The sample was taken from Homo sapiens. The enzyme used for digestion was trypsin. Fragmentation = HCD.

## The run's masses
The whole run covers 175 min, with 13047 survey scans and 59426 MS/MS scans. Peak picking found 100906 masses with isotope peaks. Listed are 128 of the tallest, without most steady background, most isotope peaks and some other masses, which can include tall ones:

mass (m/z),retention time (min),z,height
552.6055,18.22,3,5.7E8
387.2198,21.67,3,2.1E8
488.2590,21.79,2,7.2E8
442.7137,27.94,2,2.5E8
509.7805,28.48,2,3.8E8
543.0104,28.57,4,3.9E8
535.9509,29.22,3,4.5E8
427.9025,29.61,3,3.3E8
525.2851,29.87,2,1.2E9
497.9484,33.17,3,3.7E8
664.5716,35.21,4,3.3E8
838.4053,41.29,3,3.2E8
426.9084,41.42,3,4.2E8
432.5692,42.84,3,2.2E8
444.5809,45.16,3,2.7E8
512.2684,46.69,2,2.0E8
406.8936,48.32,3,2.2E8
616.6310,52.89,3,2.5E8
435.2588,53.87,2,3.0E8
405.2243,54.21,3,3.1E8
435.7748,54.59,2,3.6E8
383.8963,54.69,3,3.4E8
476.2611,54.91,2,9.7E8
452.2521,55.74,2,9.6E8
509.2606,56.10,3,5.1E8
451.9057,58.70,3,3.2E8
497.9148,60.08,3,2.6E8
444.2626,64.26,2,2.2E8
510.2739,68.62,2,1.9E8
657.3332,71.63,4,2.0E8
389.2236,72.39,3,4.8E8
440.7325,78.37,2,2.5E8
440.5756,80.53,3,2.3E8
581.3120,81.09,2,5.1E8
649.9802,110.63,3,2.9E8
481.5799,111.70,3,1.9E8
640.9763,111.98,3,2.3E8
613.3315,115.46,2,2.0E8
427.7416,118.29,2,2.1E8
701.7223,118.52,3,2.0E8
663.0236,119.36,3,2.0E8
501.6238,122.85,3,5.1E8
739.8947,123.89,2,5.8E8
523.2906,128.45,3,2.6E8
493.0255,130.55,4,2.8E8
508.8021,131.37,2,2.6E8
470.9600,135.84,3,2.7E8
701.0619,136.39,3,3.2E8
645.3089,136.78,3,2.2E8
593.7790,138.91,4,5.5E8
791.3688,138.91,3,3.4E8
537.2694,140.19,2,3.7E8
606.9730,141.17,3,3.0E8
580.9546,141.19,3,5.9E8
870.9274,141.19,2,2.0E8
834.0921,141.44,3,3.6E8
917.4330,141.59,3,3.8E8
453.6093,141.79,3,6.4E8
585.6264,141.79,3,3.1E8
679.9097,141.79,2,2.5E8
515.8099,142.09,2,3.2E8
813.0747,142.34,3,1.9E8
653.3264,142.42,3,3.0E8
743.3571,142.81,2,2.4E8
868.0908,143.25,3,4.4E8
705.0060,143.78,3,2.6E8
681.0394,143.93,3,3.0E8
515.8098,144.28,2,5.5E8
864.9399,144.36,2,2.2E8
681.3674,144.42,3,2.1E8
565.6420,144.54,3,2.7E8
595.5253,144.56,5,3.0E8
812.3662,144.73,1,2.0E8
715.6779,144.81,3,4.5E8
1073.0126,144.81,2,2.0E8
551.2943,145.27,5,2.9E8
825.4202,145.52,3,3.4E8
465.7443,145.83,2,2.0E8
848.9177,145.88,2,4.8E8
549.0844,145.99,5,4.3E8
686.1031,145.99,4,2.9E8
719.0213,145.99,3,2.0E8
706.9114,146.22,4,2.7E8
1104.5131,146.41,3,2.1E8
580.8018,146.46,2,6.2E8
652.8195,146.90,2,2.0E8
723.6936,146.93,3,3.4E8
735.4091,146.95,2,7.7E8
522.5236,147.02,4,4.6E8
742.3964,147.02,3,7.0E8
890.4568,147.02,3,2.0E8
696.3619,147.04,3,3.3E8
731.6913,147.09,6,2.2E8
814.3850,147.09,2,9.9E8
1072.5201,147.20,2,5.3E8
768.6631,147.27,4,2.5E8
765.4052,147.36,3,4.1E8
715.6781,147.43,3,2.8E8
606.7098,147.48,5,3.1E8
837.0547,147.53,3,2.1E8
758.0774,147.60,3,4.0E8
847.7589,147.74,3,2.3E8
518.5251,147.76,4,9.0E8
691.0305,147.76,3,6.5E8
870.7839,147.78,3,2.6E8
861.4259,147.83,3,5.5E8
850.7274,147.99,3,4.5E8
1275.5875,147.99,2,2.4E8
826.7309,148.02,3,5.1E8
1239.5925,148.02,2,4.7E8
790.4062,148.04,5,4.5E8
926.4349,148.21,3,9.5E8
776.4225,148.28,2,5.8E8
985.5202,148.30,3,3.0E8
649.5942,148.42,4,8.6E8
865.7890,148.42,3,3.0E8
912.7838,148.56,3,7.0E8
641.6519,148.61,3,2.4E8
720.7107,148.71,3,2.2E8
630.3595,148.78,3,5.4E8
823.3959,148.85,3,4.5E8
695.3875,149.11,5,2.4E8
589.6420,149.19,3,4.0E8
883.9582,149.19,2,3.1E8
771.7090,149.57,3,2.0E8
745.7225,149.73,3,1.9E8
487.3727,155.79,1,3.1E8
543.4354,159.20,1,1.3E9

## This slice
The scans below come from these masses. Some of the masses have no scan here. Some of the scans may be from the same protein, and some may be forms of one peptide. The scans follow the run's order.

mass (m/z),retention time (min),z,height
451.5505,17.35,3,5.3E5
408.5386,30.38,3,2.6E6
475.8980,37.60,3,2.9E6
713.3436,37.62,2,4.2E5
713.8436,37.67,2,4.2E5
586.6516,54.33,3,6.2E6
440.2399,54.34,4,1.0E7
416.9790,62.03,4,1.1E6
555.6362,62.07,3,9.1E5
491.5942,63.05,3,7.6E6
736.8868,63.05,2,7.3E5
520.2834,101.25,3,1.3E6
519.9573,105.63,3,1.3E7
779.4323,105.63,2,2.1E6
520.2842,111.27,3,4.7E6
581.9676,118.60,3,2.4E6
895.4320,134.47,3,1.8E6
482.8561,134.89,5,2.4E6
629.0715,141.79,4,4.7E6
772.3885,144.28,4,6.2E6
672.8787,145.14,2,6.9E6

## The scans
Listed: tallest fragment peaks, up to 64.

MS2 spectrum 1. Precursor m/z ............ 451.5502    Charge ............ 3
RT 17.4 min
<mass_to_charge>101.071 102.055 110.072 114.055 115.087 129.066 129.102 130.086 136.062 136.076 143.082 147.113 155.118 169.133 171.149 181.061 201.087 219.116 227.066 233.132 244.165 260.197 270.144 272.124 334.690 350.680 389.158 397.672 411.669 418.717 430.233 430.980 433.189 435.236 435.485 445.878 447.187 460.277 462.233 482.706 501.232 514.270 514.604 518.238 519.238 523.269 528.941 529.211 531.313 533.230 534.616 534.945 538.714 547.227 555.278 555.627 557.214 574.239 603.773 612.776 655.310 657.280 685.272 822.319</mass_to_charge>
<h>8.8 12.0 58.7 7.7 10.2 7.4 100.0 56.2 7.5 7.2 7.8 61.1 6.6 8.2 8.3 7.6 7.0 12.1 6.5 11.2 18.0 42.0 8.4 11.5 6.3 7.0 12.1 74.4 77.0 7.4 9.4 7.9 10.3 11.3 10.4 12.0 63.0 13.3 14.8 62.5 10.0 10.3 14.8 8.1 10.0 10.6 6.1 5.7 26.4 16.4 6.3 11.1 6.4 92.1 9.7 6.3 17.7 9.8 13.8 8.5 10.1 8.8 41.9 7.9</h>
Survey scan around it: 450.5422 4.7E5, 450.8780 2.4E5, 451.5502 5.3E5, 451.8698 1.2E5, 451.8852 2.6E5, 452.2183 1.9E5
Peak labels:
mz,ion
101.071,imm. Q
102.055,imm. E
110.072,imm. H
115.087,int AA-CO
129.102,y1-H2O+
130.086,y1-NH3+
143.082,int AA
147.113,y1+
201.087,int AE
260.197,y2+
272.124,int AAE
334.690,y6++
411.669,b6++
445.878,precursor-NH3+++
447.187,b7++
460.277,y4+
482.706,b8++
531.313,y5+
538.714,b9-NH3++
547.227,b9++
557.214,b4+
574.239,int C(+57.02)REQ
603.773,b10++
657.280,a5+
685.272,b5+
Peptide: (-17.03)-QC(+57.02)REQHAAELK
P(correct): 99%
Protein: GRIP1-associated protein 1 (GRIPAP1, Q4V328)

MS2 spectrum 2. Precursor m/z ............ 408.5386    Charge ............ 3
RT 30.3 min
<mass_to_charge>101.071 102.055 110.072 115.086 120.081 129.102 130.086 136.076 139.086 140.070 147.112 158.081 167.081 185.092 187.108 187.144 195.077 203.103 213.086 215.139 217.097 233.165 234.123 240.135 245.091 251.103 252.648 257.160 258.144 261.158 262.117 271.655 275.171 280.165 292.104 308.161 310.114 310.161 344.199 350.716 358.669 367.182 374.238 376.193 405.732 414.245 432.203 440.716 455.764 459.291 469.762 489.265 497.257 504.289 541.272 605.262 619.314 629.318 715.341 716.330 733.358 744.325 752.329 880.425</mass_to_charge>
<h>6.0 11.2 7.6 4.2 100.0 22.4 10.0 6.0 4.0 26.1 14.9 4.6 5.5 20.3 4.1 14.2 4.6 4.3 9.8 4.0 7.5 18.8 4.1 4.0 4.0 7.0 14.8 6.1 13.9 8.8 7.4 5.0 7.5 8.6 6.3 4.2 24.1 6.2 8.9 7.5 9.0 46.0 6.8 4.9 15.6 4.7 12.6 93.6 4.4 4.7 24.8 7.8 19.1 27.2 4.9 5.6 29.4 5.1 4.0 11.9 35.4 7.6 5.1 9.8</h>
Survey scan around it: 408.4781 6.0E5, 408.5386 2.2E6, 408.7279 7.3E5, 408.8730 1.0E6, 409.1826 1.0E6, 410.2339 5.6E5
Peak labels:
mz,ion
102.055,a1+
120.081,imm. F
129.102,y1-H2O+
130.086,y1-NH3+
147.112,y1+
187.144,int TL-CO
203.103,a2+
213.086,b2-H2O+
215.139,int TL
234.123,int FN-CO
252.648,y4++
261.158,y2+
262.117,int FN
310.161,y5++
358.669,y6-NH3++
367.182,y6++
432.203,y7-NH3++
440.716,y7++
497.257,y8++
504.289,y4+
619.314,y5+
715.341,y6-H2O+
716.330,y6-NH3+
733.358,y6+
880.425,y7+
Peptide: ETLFNDSRNK
P(correct): 99%
Protein: GRIP1-associated protein 1 (GRIPAP1, Q4V328)

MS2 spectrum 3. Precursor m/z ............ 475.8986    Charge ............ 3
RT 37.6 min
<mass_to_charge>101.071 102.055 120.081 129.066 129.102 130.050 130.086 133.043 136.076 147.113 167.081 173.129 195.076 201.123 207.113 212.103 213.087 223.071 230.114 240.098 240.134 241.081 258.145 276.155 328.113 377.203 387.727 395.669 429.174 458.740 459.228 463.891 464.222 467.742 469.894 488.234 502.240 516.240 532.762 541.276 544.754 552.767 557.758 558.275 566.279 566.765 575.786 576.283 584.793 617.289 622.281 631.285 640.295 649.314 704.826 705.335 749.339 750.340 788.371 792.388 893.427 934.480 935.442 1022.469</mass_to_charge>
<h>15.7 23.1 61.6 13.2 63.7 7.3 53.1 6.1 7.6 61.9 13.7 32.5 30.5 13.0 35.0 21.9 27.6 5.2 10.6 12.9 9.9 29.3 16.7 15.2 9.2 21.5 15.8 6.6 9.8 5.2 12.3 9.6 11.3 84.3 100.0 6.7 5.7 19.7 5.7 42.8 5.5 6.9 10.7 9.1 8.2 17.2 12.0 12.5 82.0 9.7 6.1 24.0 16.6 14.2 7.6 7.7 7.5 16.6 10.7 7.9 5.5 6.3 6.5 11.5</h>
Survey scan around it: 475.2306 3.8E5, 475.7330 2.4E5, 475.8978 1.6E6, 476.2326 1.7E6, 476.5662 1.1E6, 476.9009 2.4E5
Peak labels:
mz,ion
101.071,a1+
102.055,imm. E
120.081,imm. F
129.102,y1-H2O+
130.086,y1-NH3+
133.043,imm. C(cam)
147.113,y1+
230.114,a2+
240.098,b2-H2O+
241.081,b2-NH3+
258.145,y2-H2O+
276.155,y2+
328.113,b3-NH3+
377.203,y3+
387.727,y6++
395.669,b6-H2O++
458.740,y7-H2O++
459.228,y7-NH3++
467.742,y7++
469.894,precursor-H2O+++
488.234,y4-NH3+
516.240,b8-H2O++
532.762,y8-NH3++
541.276,y8++
566.765,b9-H2O++
575.786,y9-H2O++
576.283,y9-NH3++
584.793,y9++
631.285,b10-H2O++
640.295,b10++
649.314,y10++
934.480,y7+
Peptide: QESFC(+57.02)RLQTEK
P(correct): 99%
Protein: GRIP1-associated protein 1 (GRIPAP1, Q4V328)

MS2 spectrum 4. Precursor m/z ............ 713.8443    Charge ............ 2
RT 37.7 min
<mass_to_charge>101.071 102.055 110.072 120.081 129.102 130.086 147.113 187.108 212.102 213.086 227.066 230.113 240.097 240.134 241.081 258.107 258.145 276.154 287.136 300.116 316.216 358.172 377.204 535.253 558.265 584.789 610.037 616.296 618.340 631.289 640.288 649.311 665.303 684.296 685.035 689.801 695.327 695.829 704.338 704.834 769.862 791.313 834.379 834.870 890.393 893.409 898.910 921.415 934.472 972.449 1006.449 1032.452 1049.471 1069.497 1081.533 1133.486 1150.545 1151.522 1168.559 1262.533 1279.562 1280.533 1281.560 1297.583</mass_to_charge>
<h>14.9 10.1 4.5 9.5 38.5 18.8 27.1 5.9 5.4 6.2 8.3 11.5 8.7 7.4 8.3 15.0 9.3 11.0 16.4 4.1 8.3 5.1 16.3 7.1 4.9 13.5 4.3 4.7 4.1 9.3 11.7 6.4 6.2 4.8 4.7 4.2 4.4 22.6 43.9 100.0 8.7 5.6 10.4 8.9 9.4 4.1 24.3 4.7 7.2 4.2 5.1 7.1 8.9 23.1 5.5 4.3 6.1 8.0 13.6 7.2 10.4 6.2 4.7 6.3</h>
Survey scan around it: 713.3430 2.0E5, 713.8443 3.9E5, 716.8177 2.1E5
Peak labels:
mz,ion
101.071,a1+
102.055,imm. E
120.081,imm. F
129.102,y1-H2O+
130.086,y1-NH3+
147.113,y1+
230.113,a2+
240.097,b2-H2O+
241.081,b2-NH3+
258.107,b2+
258.145,y2-H2O+
276.154,y2+
377.204,y3+
584.789,y9++
618.340,y5+
631.289,b10-H2O++
640.288,b10++
649.311,y10++
704.338,precursor-H2O++
704.834,precursor-NH3++
791.313,b6-NH3+
921.415,b7+
934.472,y7+
1032.452,b8-NH3+
1049.471,b8+
1081.533,y8+
1133.486,b9-NH3+
1150.545,b9+
1151.522,y9-NH3+
1168.559,y9+
1262.533,b10-NH3+
1279.562,b10+
Peptide: QESFC(+57.02)RLQTEK picked at isotope +1
P(correct): 99%
Protein: GRIP1-associated protein 1 (GRIPAP1, Q4V328)

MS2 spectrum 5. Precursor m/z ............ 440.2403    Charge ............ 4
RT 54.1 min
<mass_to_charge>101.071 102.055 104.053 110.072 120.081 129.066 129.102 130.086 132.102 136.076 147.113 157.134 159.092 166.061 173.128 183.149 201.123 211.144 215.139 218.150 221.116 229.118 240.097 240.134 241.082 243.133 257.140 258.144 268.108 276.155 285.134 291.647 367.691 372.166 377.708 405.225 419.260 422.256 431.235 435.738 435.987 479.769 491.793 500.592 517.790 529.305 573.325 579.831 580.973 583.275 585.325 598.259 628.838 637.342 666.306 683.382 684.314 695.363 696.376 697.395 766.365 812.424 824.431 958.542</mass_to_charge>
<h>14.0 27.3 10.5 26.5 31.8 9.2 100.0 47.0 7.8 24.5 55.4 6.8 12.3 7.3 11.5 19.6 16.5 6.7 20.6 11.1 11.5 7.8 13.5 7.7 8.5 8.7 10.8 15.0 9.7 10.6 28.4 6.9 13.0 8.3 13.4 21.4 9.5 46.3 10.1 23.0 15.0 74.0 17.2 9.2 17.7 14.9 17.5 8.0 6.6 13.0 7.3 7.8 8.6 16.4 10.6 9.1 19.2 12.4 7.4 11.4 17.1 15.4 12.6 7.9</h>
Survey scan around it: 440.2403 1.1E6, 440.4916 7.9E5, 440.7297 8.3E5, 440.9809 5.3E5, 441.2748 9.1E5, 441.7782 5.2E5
Peak labels:
mz,ion
101.071,a1+
102.055,imm. E
129.102,y1-H2O+
130.086,y1-NH3+
147.113,y1+
240.097,b2-H2O+
241.082,b2-NH3+
258.144,y2-H2O+
276.155,y2+
291.647,b5-H2O++
422.256,y7++
435.738,precursor-H2O++++
435.987,precursor-NH3++++
479.769,y8++
529.305,y9++
579.831,y10++
583.275,b5-NH3+
637.342,y11++
684.314,b6-NH3+
958.542,y8+
Peptide: QEVKDTVDGQRILEK
P(correct): 99%
Protein: GRIP1-associated protein 1 (GRIPAP1, Q4V328)

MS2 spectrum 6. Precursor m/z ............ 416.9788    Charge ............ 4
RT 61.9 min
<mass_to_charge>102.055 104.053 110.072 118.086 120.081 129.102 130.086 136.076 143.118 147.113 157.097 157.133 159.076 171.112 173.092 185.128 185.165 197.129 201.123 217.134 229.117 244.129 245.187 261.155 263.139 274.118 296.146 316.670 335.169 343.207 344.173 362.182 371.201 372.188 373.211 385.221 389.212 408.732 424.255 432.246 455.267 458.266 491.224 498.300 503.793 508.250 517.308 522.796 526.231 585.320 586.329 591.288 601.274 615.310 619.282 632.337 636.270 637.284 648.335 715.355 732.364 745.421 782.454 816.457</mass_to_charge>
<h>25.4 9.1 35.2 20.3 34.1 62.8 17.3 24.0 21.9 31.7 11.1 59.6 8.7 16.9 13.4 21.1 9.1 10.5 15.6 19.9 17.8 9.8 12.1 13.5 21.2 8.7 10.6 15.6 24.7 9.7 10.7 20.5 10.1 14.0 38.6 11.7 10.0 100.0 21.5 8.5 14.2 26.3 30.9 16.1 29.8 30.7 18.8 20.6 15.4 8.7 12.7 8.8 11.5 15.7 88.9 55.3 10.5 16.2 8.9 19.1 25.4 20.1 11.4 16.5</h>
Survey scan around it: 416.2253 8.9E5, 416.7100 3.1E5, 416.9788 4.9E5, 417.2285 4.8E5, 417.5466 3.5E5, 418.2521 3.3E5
Peak labels:
mz,ion
102.055,a1+
110.072,imm. H
129.102,y1-H2O+
130.086,y1-NH3+
143.118,int VA-CO
147.113,y1+
157.133,int AL-CO
171.112,int VA
185.128,int AL
201.123,int LD-CO
229.117,int LD
244.129,y2-NH3+
261.155,y2+
316.670,y5++
362.182,b3-H2O+
371.201,y3-H2O+
372.188,y3-NH3+
373.211,y6++
389.212,y3+
408.732,y7++
458.266,y8++
491.224,b4-H2O+
508.250,int LHEQ
517.308,y4+
615.310,y5-NH3+
619.282,b5-H2O+
632.337,y5+
732.364,b6-H2O+
745.421,y6+
816.457,y7+
Peptide: ELHEQLVALDKQNK
P(correct): 99%
Protein: Carnitine O-palmitoyltransferase 2, mitochondrial (CPT2, P23786)

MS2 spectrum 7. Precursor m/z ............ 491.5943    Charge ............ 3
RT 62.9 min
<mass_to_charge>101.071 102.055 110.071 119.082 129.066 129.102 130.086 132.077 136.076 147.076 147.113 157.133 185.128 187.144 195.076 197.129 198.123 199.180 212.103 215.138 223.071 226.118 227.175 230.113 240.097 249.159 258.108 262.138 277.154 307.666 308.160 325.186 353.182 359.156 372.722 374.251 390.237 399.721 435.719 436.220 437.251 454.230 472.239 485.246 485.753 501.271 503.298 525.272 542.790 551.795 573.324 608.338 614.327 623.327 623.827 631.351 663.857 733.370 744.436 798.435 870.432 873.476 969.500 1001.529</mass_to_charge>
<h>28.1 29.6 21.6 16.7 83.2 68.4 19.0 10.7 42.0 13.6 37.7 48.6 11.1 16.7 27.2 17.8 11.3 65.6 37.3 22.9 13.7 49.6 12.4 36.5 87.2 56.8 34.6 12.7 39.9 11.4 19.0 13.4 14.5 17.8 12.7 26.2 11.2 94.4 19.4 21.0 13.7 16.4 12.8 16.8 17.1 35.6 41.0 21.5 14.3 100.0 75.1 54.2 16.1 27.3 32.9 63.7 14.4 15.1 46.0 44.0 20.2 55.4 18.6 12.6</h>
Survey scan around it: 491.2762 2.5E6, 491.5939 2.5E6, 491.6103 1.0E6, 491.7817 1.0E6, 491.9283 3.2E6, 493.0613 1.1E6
Peak labels:
mz,ion
101.071,imm. Q
102.055,a1+
129.102,y1-H2O+
130.086,y1-NH3+
147.113,y1+
230.113,a2+
240.097,b2-H2O+
258.108,b2+
307.666,y5-NH3++
353.182,b3-H2O+
359.156,int TQE
372.722,y6++
374.251,y3+
454.230,b4-H2O+
472.239,b4+
485.246,int QEAR
501.271,y8++
503.298,y4+
542.790,y9-H2O++
551.795,y9++
608.338,y10++
614.327,y5-NH3+
631.351,y5+
663.857,y11-NH3++
744.436,y6+
873.476,y7+
1001.529,y8+
Peptide: EQLTQELQEARK
P(correct): 99%
Protein: GRIP1-associated protein 1 (GRIPAP1, Q4V328)
Probable co-eluting peptide: IIYIVHDEVKDK, 3+, precursor 491.28. Ions: b2+ 227.175, y2+ 262.138, b3+ 390.237, y6+ 733.370, y7+ 870.432, y8+ 969.500

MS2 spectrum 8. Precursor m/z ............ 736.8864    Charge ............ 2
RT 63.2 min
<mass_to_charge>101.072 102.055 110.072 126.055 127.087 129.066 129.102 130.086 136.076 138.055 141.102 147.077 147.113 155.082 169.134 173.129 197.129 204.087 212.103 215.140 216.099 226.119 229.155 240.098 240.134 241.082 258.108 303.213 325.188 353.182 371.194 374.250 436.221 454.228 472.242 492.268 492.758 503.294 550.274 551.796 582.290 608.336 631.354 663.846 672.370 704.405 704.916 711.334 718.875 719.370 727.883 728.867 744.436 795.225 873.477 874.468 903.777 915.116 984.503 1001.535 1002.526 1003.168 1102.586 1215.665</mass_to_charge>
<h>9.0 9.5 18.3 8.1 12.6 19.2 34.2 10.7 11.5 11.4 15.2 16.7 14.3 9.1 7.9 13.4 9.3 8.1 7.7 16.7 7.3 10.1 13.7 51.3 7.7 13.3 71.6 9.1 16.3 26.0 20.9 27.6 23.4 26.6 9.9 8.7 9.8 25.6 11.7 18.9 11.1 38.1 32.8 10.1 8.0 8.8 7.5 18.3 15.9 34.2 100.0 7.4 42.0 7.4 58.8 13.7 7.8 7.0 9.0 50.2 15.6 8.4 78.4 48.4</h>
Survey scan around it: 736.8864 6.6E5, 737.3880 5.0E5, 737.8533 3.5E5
The same neutral mass as scan 7, at another charge and at about the same time. Recurring here: scan 7's y3+, y4+, y5+, y6+, y7+, y8+, y9++ and y10++.
Peak labels:
mz,ion
101.072,imm. Q
102.055,a1+
129.102,y1-H2O+
130.086,y1-NH3+
147.113,y1+
197.129,int LT-H2O
215.140,int LT
240.098,b2-H2O+
241.082,b2-NH3+
258.108,b2+
303.213,y2+
353.182,b3-H2O+
371.194,b3+
374.250,y3+
454.228,b4-H2O+
472.242,b4+
492.268,y8-H2O++
492.758,y8-NH3++
503.294,y4+
551.796,y9++
582.290,b5-H2O+
608.336,y10++
631.354,y5+
663.846,b11++
672.370,y11++
711.334,b6-H2O+
727.883,precursor-H2O++
744.436,y6+
873.477,y7+
984.503,y8-NH3+
1001.535,y8+
1102.586,y9+
1215.665,y10+
Peptide: EQLTQELQEARK
P(correct): 99%
Protein: GRIP1-associated protein 1 (GRIPAP1, Q4V328)

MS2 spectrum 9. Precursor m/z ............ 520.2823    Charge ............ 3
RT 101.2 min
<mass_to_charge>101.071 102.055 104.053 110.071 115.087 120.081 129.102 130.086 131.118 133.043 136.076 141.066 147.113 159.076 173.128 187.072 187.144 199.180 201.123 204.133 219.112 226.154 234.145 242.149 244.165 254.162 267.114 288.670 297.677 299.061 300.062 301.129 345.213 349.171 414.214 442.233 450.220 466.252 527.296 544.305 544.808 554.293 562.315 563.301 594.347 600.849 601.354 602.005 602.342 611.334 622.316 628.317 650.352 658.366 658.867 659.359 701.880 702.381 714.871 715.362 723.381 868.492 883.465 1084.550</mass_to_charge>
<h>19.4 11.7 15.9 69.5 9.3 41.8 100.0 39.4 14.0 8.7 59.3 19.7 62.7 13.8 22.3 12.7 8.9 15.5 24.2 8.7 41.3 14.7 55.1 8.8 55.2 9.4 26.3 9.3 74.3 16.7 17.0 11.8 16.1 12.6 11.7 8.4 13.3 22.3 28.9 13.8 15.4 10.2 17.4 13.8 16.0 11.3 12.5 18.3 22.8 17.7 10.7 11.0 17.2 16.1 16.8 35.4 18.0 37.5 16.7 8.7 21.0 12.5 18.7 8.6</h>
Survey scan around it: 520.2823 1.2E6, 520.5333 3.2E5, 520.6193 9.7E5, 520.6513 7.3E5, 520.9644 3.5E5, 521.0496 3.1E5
Peak labels:
mz,ion
101.071,imm. Q
102.055,imm. E
129.102,y1-H2O+
130.086,y1-NH3+
147.113,y1+
234.145,y2+
242.149,b2+
349.171,y3+
442.233,b7++
450.220,y4+
527.296,b4+
563.301,y5+
650.352,y11-H2O++
659.359,y11++
714.871,y12-NH3++
723.381,y12++
883.465,b7+
Peptide: LQERLQDILTN(+0.98)SK
P(correct): 99%
Protein: GRIP1-associated protein 1 (GRIPAP1, Q4V328)

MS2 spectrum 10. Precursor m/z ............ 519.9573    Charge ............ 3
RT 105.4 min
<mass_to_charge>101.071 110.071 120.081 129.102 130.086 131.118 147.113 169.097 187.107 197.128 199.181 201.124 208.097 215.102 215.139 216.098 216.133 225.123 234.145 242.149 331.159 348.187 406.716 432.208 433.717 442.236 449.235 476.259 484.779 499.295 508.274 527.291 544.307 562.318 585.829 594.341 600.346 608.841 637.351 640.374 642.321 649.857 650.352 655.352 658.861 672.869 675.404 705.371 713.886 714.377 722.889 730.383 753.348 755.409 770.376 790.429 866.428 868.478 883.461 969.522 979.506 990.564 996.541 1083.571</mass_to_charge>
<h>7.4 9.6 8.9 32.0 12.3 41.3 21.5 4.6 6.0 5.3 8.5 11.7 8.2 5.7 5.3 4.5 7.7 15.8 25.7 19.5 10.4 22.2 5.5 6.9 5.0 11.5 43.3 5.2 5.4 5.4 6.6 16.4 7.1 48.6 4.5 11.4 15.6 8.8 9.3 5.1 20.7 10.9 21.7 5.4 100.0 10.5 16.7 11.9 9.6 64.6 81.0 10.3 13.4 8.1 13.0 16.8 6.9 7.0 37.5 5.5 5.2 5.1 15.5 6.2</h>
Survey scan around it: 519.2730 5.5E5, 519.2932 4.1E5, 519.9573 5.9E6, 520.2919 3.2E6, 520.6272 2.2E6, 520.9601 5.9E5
Compared with scan 9, the neutral mass is about 0.97 Da lighter. Recurring here: that scan's b2+, b4+, b7+, b7++, y1+ and y2+. Moved by the same mass, divided by the ion's charge: scan 9's y3+ to 348.187, y4+ to 449.235, y5+ to 562.318, y11++ to 658.861, y12++ to 722.889.
Peak labels:
mz,ion
101.071,imm. Q
129.102,y1-H2O+
130.086,y1-NH3+
147.113,y1+
197.128,int LT-H2O
215.139,int LT
216.098,int TN
216.133,y2-H2O+
225.123,y4++
234.145,y2+
242.149,b2+
331.159,y3-NH3+
348.187,y3+
432.208,y4-NH3+
433.717,b7-NH3++
442.236,b7++
449.235,y4+
499.295,a4+
527.291,b4+
544.307,y5-H2O+
562.318,y5+
585.829,y10-NH3++
594.341,y10++
640.374,b5+
649.857,y11-H2O++
650.352,y11-NH3++
658.861,y11++
675.404,y6+
713.886,y12-H2O++
714.377,y12-NH3++
722.889,y12++
790.429,y7+
866.428,b7-NH3+
883.461,b7+
996.541,b8+
Peptide: LQERLQDILTNSK
P(correct): 99%
Protein: GRIP1-associated protein 1 (GRIPAP1, Q4V328)

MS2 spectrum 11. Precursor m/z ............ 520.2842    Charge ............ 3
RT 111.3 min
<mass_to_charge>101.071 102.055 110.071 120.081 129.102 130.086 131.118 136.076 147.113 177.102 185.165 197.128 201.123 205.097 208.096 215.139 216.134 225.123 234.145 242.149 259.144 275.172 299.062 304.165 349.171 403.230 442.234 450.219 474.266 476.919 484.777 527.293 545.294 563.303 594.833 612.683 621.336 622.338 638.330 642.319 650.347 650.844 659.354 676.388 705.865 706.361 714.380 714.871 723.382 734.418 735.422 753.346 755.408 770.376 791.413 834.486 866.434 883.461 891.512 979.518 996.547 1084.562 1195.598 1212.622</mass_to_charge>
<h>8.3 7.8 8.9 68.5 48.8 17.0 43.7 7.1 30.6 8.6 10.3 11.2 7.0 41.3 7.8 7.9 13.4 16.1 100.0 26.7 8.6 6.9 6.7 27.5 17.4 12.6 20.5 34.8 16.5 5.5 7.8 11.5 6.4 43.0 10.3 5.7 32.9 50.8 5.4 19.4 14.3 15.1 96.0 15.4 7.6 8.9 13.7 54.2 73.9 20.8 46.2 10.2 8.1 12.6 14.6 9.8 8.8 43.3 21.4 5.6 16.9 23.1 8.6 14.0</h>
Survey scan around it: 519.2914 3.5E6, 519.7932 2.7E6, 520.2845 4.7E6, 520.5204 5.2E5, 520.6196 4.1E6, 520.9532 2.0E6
Same precursor as scan 9, but 10 min later. Recurring here: scan 9's b7++, y1+, y2+, y3+, y4+, y5+, y11++ and y12++.
Peak labels:
mz,ion
101.071,imm. Q
102.055,imm. E
129.102,y1-H2O+
130.086,y1-NH3+
147.113,y1+
197.128,int LT-H2O
215.139,int LT
216.134,y2-H2O+
225.123,b2-NH3+
234.145,y2+
242.149,b2+
349.171,y3+
442.234,b7++
450.219,y4+
527.293,b4+
545.294,y5-H2O+
563.303,y5+
594.833,y10++
650.347,y11-H2O++
650.844,y11-NH3++
659.354,y11++
676.388,y6+
714.380,y12-H2O++
714.871,y12-NH3++
723.382,y12++
791.413,y7+
866.434,b7-NH3+
883.461,b7+
979.518,b8-NH3+
996.547,b8+
Peptide: LQERLQDILTN(+0.98)SK
P(correct): 99%
Protein: GRIP1-associated protein 1 (GRIPAP1, Q4V328)

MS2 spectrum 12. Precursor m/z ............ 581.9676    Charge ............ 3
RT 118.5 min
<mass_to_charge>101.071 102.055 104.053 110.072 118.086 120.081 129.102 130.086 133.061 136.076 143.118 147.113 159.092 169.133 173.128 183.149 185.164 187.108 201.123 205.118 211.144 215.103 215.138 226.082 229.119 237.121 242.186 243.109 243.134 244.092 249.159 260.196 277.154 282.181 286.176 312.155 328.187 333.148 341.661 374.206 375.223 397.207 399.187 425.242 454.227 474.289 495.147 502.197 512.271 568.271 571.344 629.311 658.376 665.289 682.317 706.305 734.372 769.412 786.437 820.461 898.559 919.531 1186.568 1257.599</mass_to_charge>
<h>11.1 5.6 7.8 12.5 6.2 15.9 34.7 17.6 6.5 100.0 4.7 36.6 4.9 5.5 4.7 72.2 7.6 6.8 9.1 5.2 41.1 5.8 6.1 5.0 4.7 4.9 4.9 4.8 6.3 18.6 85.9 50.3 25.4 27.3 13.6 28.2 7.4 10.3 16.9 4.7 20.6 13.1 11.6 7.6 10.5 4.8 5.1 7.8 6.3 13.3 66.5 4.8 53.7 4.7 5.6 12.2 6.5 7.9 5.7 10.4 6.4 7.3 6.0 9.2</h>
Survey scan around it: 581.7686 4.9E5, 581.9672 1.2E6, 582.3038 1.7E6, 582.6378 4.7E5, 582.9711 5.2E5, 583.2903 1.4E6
Peak labels:
mz,ion
101.071,imm. Q
129.102,y1-H2O+
130.086,y1-NH3+
136.076,imm. Y
147.113,y1+
183.149,int PI-CO
187.108,int VD-CO
201.123,int DI-CO
211.144,int PI
215.103,int VD
229.119,int DI
242.186,y2-H2O+
243.109,int NQ
244.092,int AN(+0.98)G
249.159,a2+
260.196,y2+
277.154,b2+
282.181,int PIA
286.176,y5++
312.155,int PVD
328.187,int VDI
374.206,b3+
375.223,y3+
397.207,int PIAN(+0.98)
399.187,int SPVD
425.242,int PVDI
454.227,int PIAN(+0.98)G
474.289,y4+
568.271,int PIAN(+0.98)GN
571.344,y5+
629.311,y12++
658.376,y6+
734.372,y14++
769.412,y7-NH3+
786.437,y7+
1186.568,y11+
1257.599,y12+
Peptide: LYPIAN(+0.98)GNNQSPVDIK
P(correct): 80%
Lower-ranked matches: LYPIANGN(+0.98)NQSPVDIK 10%; LYPIANGNN(+0.98)QSPVDIK 10%
Same sequence; the site is what is uncertain.
Protein: Carbonic anhydrase 1 (CA1, P00915)

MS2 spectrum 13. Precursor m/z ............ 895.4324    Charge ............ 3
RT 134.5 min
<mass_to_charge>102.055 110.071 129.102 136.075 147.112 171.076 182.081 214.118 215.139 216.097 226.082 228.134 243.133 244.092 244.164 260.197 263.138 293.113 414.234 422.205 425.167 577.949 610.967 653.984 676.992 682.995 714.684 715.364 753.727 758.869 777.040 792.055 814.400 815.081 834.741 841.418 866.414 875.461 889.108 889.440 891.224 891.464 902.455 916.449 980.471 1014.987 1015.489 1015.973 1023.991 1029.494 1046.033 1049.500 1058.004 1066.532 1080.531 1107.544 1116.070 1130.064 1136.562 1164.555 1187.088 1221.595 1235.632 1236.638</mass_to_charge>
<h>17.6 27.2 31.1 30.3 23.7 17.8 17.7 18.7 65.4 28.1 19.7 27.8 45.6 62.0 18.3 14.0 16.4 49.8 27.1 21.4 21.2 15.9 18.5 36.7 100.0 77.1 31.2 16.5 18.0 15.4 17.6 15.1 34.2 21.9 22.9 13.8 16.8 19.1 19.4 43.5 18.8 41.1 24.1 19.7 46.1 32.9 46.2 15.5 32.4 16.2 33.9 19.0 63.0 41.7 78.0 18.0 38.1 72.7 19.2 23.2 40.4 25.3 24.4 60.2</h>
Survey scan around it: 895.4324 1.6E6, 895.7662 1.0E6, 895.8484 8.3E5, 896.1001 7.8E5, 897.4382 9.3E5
Peak labels:
mz,ion
102.055,a1+
110.071,imm. H
129.102,y1-H2O+
147.112,y1+
215.139,a2+
243.133,b2+
260.197,y2+
777.040,y20+++
889.440,precursor-H2O+++
1029.494,y17++
1049.500,y18-NH3++
1058.004,y18++
1107.544,y19++
1221.595,y21++
Peptide: EIIN(+0.98)VGHSFHVNFEDNDNRSVLK
P(correct): 50%
Lower-ranked matches: EIINVGHSFHVNFEDNDNRSVLK picked at isotope +1 5%; something else 45%
Either deamidation, or the instrument picked a heavier isotope.
Protein: Carbonic anhydrase 1 (CA1, P00915), if the peptide is right

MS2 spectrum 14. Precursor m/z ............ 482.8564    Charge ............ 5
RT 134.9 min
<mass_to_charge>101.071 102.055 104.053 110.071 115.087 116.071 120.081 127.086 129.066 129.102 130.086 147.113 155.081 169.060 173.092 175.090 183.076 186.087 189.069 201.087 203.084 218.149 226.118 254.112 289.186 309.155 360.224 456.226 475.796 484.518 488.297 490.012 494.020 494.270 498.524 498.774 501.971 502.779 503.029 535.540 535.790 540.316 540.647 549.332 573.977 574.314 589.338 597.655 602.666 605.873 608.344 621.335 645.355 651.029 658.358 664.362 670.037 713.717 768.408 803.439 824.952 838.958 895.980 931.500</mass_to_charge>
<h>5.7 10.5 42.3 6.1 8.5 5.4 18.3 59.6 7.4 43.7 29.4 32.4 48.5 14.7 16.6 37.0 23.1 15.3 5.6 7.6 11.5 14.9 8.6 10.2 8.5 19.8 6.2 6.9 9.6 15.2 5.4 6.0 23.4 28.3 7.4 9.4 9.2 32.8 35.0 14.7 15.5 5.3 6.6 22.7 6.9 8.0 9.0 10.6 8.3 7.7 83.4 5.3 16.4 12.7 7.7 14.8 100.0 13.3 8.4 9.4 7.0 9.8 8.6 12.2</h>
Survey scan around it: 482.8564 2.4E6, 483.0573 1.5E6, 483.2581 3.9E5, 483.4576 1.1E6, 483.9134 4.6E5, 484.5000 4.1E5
Peak labels:
mz,ion
101.071,imm. Q
102.055,a1+
104.053,imm. M
110.071,imm. H
120.081,imm. F
129.102,y1-H2O+
130.086,y1-NH3+
147.113,y1+
173.092,a2+
175.090,int AM-CO
183.076,b2-H2O+
186.087,int GQ
189.069,int MG
201.087,b2+
203.084,int AM
218.149,y2+
254.112,b3-H2O+
289.186,y3+
360.224,y4+
475.796,y9++
488.297,int FALR
501.971,y13+++
540.316,y14+++
540.647,y14+++ isotope
549.332,y10++
589.338,y15+++
605.873,y11++
608.344,y16+++
651.029,y17+++
670.037,y18+++
713.717,y19+++
Peptide: EAAMGQGFDRHLFALRHLAAAK
P(correct): 99%
Protein: Carnitine O-palmitoyltransferase 2, mitochondrial (CPT2, P23786)

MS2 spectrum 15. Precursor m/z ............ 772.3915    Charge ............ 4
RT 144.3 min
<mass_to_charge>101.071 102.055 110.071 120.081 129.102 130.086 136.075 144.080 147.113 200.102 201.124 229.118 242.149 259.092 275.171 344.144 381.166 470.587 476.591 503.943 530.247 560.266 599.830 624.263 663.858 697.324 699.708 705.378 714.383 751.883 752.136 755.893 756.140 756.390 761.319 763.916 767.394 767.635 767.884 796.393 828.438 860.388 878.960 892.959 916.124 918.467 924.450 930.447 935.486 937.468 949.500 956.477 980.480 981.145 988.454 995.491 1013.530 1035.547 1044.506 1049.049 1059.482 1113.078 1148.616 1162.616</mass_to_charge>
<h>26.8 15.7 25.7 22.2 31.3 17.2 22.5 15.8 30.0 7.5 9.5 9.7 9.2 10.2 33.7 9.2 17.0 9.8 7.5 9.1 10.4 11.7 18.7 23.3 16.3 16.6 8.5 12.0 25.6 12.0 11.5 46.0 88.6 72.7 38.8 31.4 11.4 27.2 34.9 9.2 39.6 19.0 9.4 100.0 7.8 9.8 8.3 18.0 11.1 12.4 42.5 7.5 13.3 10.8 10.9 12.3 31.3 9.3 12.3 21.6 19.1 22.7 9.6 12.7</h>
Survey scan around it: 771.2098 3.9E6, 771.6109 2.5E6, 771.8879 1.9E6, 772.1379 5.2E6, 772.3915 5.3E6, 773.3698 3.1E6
Peak labels:
mz,ion
101.071,imm. Q
102.055,imm. E
110.071,imm. H
129.102,y1-H2O+
130.086,y1-NH3+
147.113,y1+
200.102,int QA
201.124,y2-NH3+
229.118,int VE
242.149,int LQ
259.092,int EE
275.171,y3+
381.166,y7++
476.591,b12+++
530.247,y10++
560.266,y6-CH4SO+
599.830,b10++
624.263,y6+
663.858,b11++
697.324,y7-CH4SO+
699.708,b18+++
705.378,b12-H2O++
714.383,b12++
755.893,precursor-CH4SO++++
756.140,precursor-CH4SO++++ isotope
756.390,precursor-CH4SO++++ 2nd isotope
761.319,y7+
763.916,b13++
767.635,precursor-NH3++++
767.884,precursor-NH3++++ isotope
796.393,y8-CH4SO+
828.438,b14++
860.388,y8+
892.959,b15++
924.450,y9-CH4SO+
937.468,b24+++
949.500,b16++
956.477,b25+++
988.454,y9+
995.491,y10-CH4SO+
1013.530,b17++
1049.049,b18++
1059.482,y10+
1113.078,b19++
1162.616,b20++
Peptide: ARTRELETLQQTVEELQAQVHSM(+15.99)DGAK picked at isotope +2
P(correct): 99%
Protein: GRIP1-associated protein 1 (GRIPAP1, Q4V328)

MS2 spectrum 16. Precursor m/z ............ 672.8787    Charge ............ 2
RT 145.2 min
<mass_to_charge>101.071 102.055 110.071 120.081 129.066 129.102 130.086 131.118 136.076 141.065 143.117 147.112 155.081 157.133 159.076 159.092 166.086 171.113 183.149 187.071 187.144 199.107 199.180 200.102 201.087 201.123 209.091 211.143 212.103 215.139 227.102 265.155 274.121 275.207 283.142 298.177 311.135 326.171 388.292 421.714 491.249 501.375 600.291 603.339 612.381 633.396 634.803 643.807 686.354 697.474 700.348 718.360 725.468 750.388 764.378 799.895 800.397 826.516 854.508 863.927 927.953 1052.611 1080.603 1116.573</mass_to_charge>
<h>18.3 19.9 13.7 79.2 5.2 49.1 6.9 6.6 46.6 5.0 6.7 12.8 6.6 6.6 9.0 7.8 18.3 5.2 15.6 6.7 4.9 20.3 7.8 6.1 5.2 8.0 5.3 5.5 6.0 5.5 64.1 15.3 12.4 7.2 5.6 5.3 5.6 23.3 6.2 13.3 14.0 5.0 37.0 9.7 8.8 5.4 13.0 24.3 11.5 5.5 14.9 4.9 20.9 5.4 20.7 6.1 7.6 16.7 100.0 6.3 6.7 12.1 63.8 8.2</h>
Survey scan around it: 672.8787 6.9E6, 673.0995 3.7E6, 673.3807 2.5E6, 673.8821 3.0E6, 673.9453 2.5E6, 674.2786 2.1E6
Peak labels:
mz,ion
102.055,imm. E
120.081,imm. F
166.086,y1+
187.144,a2+
215.139,b2+
265.155,y2+
326.171,int PEV
491.249,y4+
612.381,b6+
697.474,a7+
725.468,b7+
826.516,a8+
854.508,b8+
1052.611,a10+
1080.603,b10+
Peptide: TLRAGLLEPEVF
P(correct): 99%
Protein: Carnitine O-palmitoyltransferase 2, mitochondrial (CPT2, P23786)

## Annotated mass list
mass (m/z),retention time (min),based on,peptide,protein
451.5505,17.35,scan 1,(-17.03)-QC(+57.02)REQHAAELK,GRIPAP1
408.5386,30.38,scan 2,ETLFNDSRNK,GRIPAP1
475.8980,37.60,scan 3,QESFC(+57.02)RLQTEK,GRIPAP1
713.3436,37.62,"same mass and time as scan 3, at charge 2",QESFC(+57.02)RLQTEK,GRIPAP1
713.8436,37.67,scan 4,QESFC(+57.02)RLQTEK picked at isotope +1,GRIPAP1
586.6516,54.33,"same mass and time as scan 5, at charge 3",QEVKDTVDGQRILEK,GRIPAP1
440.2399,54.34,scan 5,QEVKDTVDGQRILEK,GRIPAP1
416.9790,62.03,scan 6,ELHEQLVALDKQNK,CPT2
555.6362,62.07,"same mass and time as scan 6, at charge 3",ELHEQLVALDKQNK,CPT2
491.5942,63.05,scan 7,EQLTQELQEARK,GRIPAP1
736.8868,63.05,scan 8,EQLTQELQEARK,GRIPAP1
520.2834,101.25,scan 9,LQERLQDILTN(+0.98)SK,GRIPAP1
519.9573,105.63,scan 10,LQERLQDILTNSK,GRIPAP1
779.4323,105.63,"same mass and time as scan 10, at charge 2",LQERLQDILTNSK,GRIPAP1
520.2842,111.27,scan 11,LQERLQDILTN(+0.98)SK,GRIPAP1
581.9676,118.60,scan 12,LYPIAN(+0.98)GNNQSPVDIK (site uncertain),CA1
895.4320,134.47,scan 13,EIIN(+0.98)VGHSFHVNFEDNDNRSVLK (uncertain),"CA1, if the peptide is right"
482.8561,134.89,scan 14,EAAMGQGFDRHLFALRHLAAAK,CPT2
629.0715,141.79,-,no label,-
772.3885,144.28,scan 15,ARTRELETLQQTVEELQAQVHSM(+15.99)DGAK picked at isotope +2,GRIPAP1
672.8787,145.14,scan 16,TLRAGLLEPEVF,CPT2

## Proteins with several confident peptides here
- Scans 1, 2, 3, 4, 5, 7, 8, 9, 10, 11 and 15: 7 peptides of GRIP1-associated protein 1 (GRIPAP1, Q4V328). These scans cover residues 239-259, 413-424, 496-522, 549-559, 591-605 and 628-640 of its 841 residues.
- Scans 6, 14 and 16: 3 peptides of Carnitine O-palmitoyltransferase 2, mitochondrial (CPT2, P23786). These scans cover residues 94-107, 165-176 and 545-566 of its 658 residues.